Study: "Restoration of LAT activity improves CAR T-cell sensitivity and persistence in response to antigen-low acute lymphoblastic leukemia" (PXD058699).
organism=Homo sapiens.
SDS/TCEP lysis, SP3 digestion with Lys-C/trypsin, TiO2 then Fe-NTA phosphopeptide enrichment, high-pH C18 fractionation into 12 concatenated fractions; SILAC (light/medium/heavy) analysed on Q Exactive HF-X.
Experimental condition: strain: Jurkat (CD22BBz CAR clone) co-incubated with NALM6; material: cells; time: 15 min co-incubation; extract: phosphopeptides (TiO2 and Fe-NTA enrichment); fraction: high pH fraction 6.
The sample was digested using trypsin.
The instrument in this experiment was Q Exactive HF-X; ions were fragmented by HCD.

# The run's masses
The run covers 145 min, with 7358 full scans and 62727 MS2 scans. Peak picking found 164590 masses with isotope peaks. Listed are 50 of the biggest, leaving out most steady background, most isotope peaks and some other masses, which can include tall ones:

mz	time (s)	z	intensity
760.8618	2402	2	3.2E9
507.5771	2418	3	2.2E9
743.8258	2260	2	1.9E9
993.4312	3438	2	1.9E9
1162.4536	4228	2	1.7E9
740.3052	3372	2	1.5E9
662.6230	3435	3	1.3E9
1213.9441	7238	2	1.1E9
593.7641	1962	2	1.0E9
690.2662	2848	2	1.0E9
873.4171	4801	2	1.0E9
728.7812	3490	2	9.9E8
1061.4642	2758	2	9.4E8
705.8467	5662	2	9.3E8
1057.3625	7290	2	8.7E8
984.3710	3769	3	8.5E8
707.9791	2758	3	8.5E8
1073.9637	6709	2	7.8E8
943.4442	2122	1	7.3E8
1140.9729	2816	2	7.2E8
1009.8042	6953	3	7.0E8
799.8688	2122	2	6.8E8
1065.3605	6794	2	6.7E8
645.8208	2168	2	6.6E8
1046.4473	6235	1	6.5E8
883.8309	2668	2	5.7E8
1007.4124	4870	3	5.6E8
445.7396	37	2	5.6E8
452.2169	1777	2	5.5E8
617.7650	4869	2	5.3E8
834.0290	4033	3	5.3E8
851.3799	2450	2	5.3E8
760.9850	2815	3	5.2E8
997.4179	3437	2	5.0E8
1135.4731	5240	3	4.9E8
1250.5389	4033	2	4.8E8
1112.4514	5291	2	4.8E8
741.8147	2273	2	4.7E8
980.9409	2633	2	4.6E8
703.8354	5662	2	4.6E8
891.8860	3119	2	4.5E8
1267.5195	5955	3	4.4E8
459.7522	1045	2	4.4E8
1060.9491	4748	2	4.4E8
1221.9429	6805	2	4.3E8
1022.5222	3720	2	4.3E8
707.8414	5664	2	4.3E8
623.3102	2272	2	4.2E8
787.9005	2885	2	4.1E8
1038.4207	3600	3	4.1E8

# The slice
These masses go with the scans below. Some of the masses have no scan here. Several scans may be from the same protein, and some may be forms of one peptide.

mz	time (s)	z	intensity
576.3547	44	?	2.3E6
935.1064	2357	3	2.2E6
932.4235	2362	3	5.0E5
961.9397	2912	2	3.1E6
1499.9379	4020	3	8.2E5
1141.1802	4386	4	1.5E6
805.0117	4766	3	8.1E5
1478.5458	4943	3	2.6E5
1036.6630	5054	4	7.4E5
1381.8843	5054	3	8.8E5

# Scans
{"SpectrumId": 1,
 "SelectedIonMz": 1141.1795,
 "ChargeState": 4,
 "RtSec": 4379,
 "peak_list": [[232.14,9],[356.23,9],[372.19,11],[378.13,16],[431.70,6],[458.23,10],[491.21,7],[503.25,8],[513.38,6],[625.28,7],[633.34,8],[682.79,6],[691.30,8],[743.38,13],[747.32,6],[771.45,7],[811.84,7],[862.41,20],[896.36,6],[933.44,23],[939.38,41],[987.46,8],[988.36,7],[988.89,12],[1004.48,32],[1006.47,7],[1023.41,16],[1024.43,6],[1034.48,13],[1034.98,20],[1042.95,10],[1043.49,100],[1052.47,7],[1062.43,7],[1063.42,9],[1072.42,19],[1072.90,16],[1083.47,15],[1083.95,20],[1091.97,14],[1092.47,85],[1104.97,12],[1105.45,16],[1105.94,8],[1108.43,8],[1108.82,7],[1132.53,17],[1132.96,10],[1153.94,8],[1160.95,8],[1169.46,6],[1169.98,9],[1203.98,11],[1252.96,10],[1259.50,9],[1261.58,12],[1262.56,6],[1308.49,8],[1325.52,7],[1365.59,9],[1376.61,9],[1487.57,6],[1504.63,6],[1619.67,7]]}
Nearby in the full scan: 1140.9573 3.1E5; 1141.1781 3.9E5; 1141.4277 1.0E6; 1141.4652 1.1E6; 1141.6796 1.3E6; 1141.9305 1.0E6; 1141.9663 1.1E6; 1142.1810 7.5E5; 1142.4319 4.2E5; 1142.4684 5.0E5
Peptide: KQVNYNDAAQEDQDNQS[Phospho]EYS[Phospho]VGS[Phospho]EEEDEDFDERPEGR
Probability correct: 0.80
What each peak is: 232.14 y2, 356.23 b3, 372.19 y6++, 378.13 DFD internal, 431.70 b7++, 458.23 y4, 503.25 y8++, 625.28 y10++, 633.34 b5, 682.79 y11++, 743.38 y6, 747.32 y12++, 811.84 y13++, 862.41 b7, 933.44 b8, 939.38 y16-H3PO4++, 987.46 b9-NH3, 988.36 y16++, 1004.48 b9, 1072.42 y18-H3PO4++, 1132.53 b10, 1153.94 y19-H3PO4++, 1160.95 b19++, 1261.58 b11, 1376.61 b12

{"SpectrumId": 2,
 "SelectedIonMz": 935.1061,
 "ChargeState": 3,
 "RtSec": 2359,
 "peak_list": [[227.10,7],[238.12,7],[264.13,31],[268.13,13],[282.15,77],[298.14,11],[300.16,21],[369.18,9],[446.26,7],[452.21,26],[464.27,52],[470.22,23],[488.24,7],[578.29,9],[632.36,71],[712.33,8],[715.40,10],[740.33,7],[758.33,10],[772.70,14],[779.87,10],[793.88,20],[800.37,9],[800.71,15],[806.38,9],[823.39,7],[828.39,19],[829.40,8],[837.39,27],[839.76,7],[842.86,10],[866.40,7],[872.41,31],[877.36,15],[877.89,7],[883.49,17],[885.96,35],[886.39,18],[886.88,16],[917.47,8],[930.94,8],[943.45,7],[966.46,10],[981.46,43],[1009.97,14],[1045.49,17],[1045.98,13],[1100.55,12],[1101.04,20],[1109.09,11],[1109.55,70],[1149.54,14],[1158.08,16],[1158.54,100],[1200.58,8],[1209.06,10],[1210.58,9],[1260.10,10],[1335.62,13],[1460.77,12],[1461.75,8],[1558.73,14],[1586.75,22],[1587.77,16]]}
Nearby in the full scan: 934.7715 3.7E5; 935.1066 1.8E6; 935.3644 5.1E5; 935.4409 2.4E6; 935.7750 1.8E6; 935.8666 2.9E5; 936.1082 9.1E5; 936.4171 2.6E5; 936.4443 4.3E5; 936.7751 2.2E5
Peptide: TSPTTPEASATNSPC[Carbamidomethyl]TSK[Label:2H(4)]PAT[Phospho]PAPSEK[Label:2H(4)]
Probability correct: 0.99
What each peak is: 227.10 PE internal, 268.13 b3-H2O, 282.15 PTT-H2O internal, 298.14 PEA internal, 300.16 PTT internal, 369.18 b4-H2O, 446.26 y4-H2O, 464.27 y4, 470.22 b5-H2O, 488.24 b5, 578.29 PC[Carbamidomethyl]TSK[Label:2H(4)] internal, 632.36 y6, 715.40 y7-H3PO4, 779.87 y14++, 823.39 y15++, 866.40 y8-H2O, 872.41 b9, 883.49 y9-H3PO4, 917.47 y18-H3PO4++, 930.94 y17++, 943.45 b10, 966.46 y18++, 981.46 y9, 1009.97 y19++, 1045.49 y20++, 1109.55 y22-H3PO4++, 1149.54 y22-H2O++, 1158.54 b12, 1209.06 y23++, 1210.58 y24-H3PO4++, 1460.77 y14-H3PO4, 1558.73 y14

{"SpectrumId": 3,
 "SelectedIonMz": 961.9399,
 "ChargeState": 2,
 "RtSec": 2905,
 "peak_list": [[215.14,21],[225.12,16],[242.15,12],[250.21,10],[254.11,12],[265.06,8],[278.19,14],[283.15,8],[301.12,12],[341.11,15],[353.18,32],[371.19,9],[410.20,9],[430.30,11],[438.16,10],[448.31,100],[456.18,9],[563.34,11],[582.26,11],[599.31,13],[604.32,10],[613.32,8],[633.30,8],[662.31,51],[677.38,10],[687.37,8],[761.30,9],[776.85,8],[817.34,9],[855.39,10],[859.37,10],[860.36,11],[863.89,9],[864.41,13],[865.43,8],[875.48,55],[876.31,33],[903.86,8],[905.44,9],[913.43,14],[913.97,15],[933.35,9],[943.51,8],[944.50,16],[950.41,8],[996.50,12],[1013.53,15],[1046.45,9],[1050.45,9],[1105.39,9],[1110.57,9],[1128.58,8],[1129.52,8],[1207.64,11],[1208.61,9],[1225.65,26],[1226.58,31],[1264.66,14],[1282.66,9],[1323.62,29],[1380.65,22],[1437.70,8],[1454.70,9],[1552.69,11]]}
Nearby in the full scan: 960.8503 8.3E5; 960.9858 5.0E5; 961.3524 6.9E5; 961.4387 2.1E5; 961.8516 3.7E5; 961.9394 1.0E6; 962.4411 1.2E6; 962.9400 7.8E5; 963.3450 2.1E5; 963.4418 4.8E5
Peptide: ELQGDGPPSS[Phospho]PTNDPTVK[Label:2H(4)]
Probability correct: 0.95
What each peak is: 215.14 a2, 225.12 b2-H2O, 242.15 LQ internal, 250.21 y2, 265.06 S[Phospho]P internal, 301.12 QGD internal, 353.18 b3-H2O, 371.19 b3, 410.20 b4-H2O, 430.30 y4-H2O, 448.31 y4, 563.34 y5, 582.26 b6-H2O, 613.32 y12-H3PO4++, 662.31 y12++, 677.38 y6, 776.85 y15++, 875.48 y8, 944.50 y9-H3PO4, 1128.58 y11-H3PO4, 1129.52 y10, 1225.65 y12-H3PO4, 1226.58 y11, 1282.66 y13-H3PO4, 1323.62 y12, 1380.65 y13, 1454.70 y15-H3PO4, 1552.69 y15

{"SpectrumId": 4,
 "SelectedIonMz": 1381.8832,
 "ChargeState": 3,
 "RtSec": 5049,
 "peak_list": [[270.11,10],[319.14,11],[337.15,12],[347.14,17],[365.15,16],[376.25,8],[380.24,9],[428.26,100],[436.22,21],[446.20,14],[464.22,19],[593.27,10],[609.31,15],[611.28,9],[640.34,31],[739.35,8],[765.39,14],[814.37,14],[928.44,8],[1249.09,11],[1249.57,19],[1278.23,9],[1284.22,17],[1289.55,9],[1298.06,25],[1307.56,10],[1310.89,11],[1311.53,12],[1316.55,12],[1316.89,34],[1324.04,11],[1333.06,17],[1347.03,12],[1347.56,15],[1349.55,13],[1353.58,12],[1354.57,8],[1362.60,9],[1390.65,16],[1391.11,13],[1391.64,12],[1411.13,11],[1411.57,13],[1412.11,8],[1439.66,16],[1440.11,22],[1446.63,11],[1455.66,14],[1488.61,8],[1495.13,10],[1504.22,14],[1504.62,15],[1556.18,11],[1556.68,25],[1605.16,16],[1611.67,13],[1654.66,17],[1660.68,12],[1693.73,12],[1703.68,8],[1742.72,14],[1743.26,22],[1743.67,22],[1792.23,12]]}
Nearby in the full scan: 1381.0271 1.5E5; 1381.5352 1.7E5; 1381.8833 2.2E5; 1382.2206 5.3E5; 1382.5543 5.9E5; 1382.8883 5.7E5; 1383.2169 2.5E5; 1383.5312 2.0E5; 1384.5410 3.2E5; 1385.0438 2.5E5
Peptide: GGSYVFQSDEGPEPEAEES[Phospho]DLDS[Phospho]GSVHS[Phospho]ASGRPDGPVR
Probability correct: 0.25
Runners-up: GGSYVFQSDEGPEPEAEES[Phospho]DLDSGS[Phospho]VHS[Phospho]ASGRPDGPVR [0.20]; GGSYVFQSDEGPEPEAEES[Phospho]DLDS[Phospho]GSVHSAS[Phospho]GRPDGPVR [0.20]; GGSYVFQSDEGPEPEAEES[Phospho]DLDSGS[Phospho]VHSAS[Phospho]GRPDGPVR [0.15]
The peaks do not settle the modification site.
What each peak is (first sequence): 270.11 PDG internal, 337.15 a4, 347.14 b4-H2O, 365.15 b4, 428.26 y4, 436.22 a5, 446.20 b5-H2O, 464.22 b5, 593.27 b6-H2O, 609.31 y12-H3PO4++, 611.28 b6, 640.34 y6, 739.35 b7, 814.37 y16-H3PO4++, 928.44 y18-H3PO4++, 1411.57 y26-H3PO4++, 1488.61 y28-H3PO4++, 1703.68 b32-H3PO4++

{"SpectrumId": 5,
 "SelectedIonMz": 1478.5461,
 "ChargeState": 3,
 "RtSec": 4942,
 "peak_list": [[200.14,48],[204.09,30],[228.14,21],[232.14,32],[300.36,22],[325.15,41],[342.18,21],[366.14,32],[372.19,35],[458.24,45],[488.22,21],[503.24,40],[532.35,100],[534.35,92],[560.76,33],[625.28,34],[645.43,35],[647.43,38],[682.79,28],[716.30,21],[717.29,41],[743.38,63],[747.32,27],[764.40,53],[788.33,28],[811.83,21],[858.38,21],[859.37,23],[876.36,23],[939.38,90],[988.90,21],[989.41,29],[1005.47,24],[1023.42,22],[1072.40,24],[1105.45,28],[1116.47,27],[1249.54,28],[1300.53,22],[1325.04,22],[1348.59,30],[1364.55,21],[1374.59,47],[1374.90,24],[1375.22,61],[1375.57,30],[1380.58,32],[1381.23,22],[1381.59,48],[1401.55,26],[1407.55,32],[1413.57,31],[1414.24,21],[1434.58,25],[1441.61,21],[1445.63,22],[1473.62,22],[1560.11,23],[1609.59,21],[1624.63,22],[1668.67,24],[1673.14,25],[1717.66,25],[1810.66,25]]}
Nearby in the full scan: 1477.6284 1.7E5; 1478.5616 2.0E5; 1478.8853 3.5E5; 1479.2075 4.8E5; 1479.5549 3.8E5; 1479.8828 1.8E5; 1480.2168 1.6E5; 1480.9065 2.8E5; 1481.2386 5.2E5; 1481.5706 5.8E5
Peptide: QVNYNDAAQEDQDNQS[Phospho]EYS[Phospho]VGS[Phospho]EEEDEDFDERPEGR
Probability correct: 0.75
Runners-up: QVNYNDAAQEDQDNQSEY[Phospho]S[Phospho]VGS[Phospho]EEEDEDFDERPEGR [0.10]
The peaks do not settle the modification site.
What each peak is (first sequence): 200.14 a2, 228.14 b2, 232.14 y2, 325.15 b3-NH3, 342.18 b3, 372.19 y6++, 458.24 y4, 488.22 b4-NH3, 503.24 y8++, 560.76 y9++, 625.28 y10++, 682.79 y11++, 716.30 b6-H2O, 717.29 b6-NH3, 743.38 y6, 747.32 y12++, 788.33 b7-NH3, 811.83 y13++, 858.38 b8-H2O, 876.36 y14++, 939.38 y16-H3PO4++, 988.90 y17-H3PO4++, 989.41 y17-H3PO4++ 13C, 1005.47 y8, 1072.40 y18-H3PO4++, 1116.47 b10-NH3, 1249.54 y10

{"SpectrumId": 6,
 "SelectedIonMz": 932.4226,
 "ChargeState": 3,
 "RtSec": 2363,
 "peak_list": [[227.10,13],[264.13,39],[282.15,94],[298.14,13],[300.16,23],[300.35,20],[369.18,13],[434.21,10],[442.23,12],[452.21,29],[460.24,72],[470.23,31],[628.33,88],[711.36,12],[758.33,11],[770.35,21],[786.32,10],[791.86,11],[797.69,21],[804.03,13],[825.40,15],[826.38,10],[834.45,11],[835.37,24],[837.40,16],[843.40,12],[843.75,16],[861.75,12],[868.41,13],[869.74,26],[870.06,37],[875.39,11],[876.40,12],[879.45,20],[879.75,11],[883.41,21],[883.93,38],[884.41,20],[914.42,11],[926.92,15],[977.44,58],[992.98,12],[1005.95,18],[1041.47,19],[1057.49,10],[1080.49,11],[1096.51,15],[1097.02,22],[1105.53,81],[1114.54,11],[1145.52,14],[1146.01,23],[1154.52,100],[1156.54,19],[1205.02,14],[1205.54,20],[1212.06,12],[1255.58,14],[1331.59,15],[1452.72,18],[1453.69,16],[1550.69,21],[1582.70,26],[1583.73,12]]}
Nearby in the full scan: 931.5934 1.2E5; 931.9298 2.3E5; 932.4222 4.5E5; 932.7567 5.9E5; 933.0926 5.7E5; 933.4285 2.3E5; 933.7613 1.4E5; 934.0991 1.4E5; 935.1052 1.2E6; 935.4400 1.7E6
Relative to scan 2, the neutral mass is about 8.05 Da lighter. Moved by the same mass, divided by the ion's charge: scan 2's y14 to 1550.69, y17++ to 926.92, y19++ to 1005.95, y20++ to 1041.47, y23++ to 1205.02.
Peptide: TSPTTPEASATNSPC[Carbamidomethyl]TSKPAT[Phospho]PAPSEK
Probability correct: 0.98
What each peak is: 227.10 PE internal, 282.15 PTT-H2O internal, 298.14 PEA internal, 300.16 PTT internal, 369.18 b4-H2O, 442.23 y4-H2O, 460.24 y4, 470.23 b5-H2O, 628.33 y6, 711.36 y7-H3PO4, 876.40 y16++, 879.45 y9-H3PO4, 926.92 y17++, 977.44 y9, 1005.95 y19++, 1041.47 y20++, 1105.53 y10, 1145.52 y22-H2O++, 1146.01 y22-NH3++, 1154.52 y22++, 1205.02 y23++, 1255.58 y24++, 1452.72 y14-H3PO4, 1550.69 y14

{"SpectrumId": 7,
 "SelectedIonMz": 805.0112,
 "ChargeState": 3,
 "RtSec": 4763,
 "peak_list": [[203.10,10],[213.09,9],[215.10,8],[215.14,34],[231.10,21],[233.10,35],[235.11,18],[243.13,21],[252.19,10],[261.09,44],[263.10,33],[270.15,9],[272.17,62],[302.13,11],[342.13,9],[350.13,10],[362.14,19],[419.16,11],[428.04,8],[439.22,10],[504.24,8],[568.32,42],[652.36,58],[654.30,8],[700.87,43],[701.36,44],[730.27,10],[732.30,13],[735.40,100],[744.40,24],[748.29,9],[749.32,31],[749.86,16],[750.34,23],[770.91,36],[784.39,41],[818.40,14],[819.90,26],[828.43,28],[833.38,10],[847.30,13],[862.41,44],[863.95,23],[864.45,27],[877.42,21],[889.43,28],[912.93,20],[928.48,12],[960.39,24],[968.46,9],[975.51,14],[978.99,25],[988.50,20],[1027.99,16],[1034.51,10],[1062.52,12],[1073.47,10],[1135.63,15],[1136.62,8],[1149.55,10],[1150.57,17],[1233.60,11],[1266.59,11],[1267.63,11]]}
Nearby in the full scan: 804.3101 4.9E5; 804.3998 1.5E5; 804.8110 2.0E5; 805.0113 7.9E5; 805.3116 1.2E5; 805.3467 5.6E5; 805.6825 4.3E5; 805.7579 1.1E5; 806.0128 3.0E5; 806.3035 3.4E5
Peptide: METEADAPS[Phospho]PAPS[Phospho]LGERLEPR
Probability correct: 0.90
What each peak is: 233.10 a2, 261.09 b2, 272.17 y2, 302.13 TEA internal, 362.14 b3, 568.32 y10-H3PO4++, 652.36 y12-H3PO4++, 701.36 y12++, 730.27 b7-H2O, 748.29 b7, 784.39 y14-H3PO4++, 819.90 y15-H3PO4++, 833.38 y14++, 877.42 y16-H3PO4++, 912.93 y17-H3PO4++, 1027.99 y19-H3PO4++, 1135.63 y10-H3PO4, 1233.60 y10

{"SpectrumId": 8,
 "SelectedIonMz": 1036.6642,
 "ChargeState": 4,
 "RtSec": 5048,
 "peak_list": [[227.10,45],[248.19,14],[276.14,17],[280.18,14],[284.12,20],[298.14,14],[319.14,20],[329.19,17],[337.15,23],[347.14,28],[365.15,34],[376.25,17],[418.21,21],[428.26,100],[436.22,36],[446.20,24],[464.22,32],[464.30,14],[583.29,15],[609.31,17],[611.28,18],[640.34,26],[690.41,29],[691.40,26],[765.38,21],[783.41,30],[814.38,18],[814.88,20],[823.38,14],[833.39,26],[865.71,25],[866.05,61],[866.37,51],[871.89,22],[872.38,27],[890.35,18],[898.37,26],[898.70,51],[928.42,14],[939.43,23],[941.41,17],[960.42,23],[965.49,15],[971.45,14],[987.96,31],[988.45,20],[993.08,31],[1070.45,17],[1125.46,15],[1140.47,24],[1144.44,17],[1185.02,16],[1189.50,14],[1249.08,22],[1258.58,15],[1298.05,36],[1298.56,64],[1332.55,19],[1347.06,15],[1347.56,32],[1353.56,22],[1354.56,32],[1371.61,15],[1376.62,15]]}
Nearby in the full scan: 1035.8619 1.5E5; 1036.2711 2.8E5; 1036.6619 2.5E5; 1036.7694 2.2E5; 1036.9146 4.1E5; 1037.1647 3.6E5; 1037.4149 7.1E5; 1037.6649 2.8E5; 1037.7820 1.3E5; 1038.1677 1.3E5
Peptide: GGSYVFQSDEGPEPEAEES[Phospho]DLDS[Phospho]GSVHS[Phospho]ASGRPDGPVR
Probability correct: 0.25
Runners-up: GGSYVFQSDEGPEPEAEES[Phospho]DLDS[Phospho]GSVHSAS[Phospho]GRPDGPVR [0.20]; GGSYVFQSDEGPEPEAEES[Phospho]DLDSGS[Phospho]VHS[Phospho]ASGRPDGPVR [0.15]; GGSYVFQSDEGPEPEAEES[Phospho]DLDSGS[Phospho]VHSAS[Phospho]GRPDGPVR [0.10]
The peaks do not settle the modification site.
What each peak is (first sequence): 284.12 EGP internal, 298.14 PEA internal, 337.15 a4, 347.14 b4-H2O, 365.15 b4, 428.26 y4, 436.22 a5, 446.20 b5-H2O, 464.22 b5, 583.29 a6, 609.31 y12-H3PO4++, 611.28 b6, 640.34 y6, 814.38 y16-H3PO4++, 814.88 y16-H3PO4++ 13C, 871.89 y17-H3PO4++, 872.38 y17-H3PO4++ 13C, 928.42 y18-H3PO4++, 941.41 b9, 1070.45 b10, 1298.56 y12-NH3, 1347.06 y25-H3PO4++, 1347.56 y25-H3PO4++ 13C, 1353.56 b13, 1354.56 b13 13C

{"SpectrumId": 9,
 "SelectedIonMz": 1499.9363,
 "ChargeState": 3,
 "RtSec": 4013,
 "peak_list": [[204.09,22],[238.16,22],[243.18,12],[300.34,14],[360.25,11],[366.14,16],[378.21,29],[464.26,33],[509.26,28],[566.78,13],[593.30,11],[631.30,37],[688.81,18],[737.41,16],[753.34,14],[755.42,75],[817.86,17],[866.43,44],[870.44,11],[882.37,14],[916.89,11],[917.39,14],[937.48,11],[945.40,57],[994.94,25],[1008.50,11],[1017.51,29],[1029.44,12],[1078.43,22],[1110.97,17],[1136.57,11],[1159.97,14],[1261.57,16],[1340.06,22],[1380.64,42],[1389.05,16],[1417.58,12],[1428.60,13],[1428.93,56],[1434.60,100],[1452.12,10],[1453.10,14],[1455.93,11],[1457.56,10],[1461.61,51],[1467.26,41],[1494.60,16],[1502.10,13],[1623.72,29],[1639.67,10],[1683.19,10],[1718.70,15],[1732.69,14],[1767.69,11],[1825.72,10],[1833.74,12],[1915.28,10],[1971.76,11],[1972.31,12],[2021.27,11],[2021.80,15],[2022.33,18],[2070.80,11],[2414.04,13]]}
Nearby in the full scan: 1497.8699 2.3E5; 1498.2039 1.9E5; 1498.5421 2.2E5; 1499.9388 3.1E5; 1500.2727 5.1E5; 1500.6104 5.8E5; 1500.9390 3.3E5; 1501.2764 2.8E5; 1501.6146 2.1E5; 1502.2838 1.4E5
Peptide: K[Label:2H(4)]QVNYNDAAQEDQDNQSEYS[Phospho]VGS[Phospho]EEEDEDFDER[Label:13C(6)]PEGR[Label:13C(6)]
Probability correct: 0.98
What each peak is: 238.16 y2, 243.18 b2-H2O, 360.25 b3, 378.21 y6++, 464.26 y4, 509.26 y8++, 566.78 y9++, 631.30 y10++, 688.81 y11++, 737.41 y6-H2O, 753.34 y12++, 755.42 y6, 817.86 y13++, 866.43 b7, 870.44 y7, 882.37 y14++, 916.89 y15-H3PO4++, 917.39 y15-H3PO4++ 13C, 937.48 b8, 945.40 y16-H3PO4++, 994.94 y17-H3PO4++, 1008.50 b9, 1017.51 y8, 1078.43 y18-H3PO4++, 1136.57 b10, 1159.97 y19-H3PO4++, 1261.57 y10, 1380.64 b12, 1389.05 y23-H3PO4++, 1467.26 prec-H3PO4+++, 1623.72 b14, 1767.69 y30-H3PO4++

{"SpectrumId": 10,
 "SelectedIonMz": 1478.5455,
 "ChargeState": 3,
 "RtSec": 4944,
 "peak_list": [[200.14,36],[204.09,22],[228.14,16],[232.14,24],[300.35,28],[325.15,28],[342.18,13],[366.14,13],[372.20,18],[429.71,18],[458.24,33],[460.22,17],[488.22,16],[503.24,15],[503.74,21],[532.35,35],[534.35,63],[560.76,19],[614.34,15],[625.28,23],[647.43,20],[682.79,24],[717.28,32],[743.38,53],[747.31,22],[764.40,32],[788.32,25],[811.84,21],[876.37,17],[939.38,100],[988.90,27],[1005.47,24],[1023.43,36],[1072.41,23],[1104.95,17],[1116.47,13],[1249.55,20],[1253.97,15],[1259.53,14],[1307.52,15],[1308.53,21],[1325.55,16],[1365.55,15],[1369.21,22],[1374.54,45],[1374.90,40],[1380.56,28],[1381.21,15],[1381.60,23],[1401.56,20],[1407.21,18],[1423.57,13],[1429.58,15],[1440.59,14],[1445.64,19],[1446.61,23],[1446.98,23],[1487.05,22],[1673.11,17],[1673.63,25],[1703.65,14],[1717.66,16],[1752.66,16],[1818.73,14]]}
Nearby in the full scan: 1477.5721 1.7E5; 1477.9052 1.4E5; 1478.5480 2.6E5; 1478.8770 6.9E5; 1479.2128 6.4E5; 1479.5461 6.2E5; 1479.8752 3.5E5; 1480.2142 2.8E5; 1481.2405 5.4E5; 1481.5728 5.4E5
Peptide: QVNYNDAAQEDQDNQS[Phospho]EYS[Phospho]VGS[Phospho]EEEDEDFDERPEGR
Probability correct: 0.75
Runners-up: QVNYNDAAQEDQDNQSEY[Phospho]S[Phospho]VGS[Phospho]EEEDEDFDERPEGR [0.05]
The peaks do not settle the modification site.
What each peak is (first sequence): 200.14 a2, 228.14 b2, 232.14 y2, 325.15 b3-NH3, 342.18 b3, 372.20 y6++, 429.71 y7++, 458.24 y4, 488.22 b4-NH3, 503.24 y8++, 560.76 y9++, 614.34 y5, 625.28 y10++, 682.79 y11++, 717.28 b6-NH3, 743.38 y6, 747.31 y12++, 788.32 b7-NH3, 811.84 y13++, 876.37 y14++, 939.38 y16-H3PO4++, 1005.47 y8, 1072.41 y18-H3PO4++, 1116.47 b10-NH3, 1249.55 y10

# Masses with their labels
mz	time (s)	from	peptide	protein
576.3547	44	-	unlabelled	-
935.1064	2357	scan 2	TSPTTPEASATNSPC[Carbamidomethyl]TSK[Label:2H(4)]PAT[Phospho]PAPSEK[Label:2H(4)]	CHD3
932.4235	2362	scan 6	TSPTTPEASATNSPC[Carbamidomethyl]TSKPAT[Phospho]PAPSEK	CHD3
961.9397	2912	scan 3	ELQGDGPPSS[Phospho]PTNDPTVK[Label:2H(4)]	CHD3
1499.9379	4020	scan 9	K[Label:2H(4)]QVNYNDAAQEDQDNQSEYS[Phospho]VGS[Phospho]EEEDEDFDER[Label:13C(6)]PEGR[Label:13C(6)]	CHD3
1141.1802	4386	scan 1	KQVNYNDAAQEDQDNQS[Phospho]EYS[Phospho]VGS[Phospho]EEEDEDFDERPEGR (uncertain)	CHD3, if the peptide is right
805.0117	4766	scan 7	METEADAPS[Phospho]PAPS[Phospho]LGERLEPR	CHD3
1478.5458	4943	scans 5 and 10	QVNYNDAAQEDQDNQS[Phospho]EYS[Phospho]VGS[Phospho]EEEDEDFDERPEGR (site uncertain)	CHD3
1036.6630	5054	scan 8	GGSYVFQSDEGPEPEAEES[Phospho]DLDS[Phospho]GSVHS[Phospho]ASGRPDGPVR (only a guess)	CHD3, if the peptide is right
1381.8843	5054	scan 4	GGSYVFQSDEGPEPEAEES[Phospho]DLDS[Phospho]GSVHS[Phospho]ASGRPDGPVR (only a guess)	CHD3, if the peptide is right

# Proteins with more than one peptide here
- Scans 2, 3, 5, 6, 7 and 9: 5 peptides of Chromodomain-helicase-DNA-binding protein 3 (CHD3, Q12873). These scans cover residues 704-721, 1345-1381, 1537-1563 and 1593-1613 of its 2000 residues. Scans 1, 4, 8 and 10 may belong here too.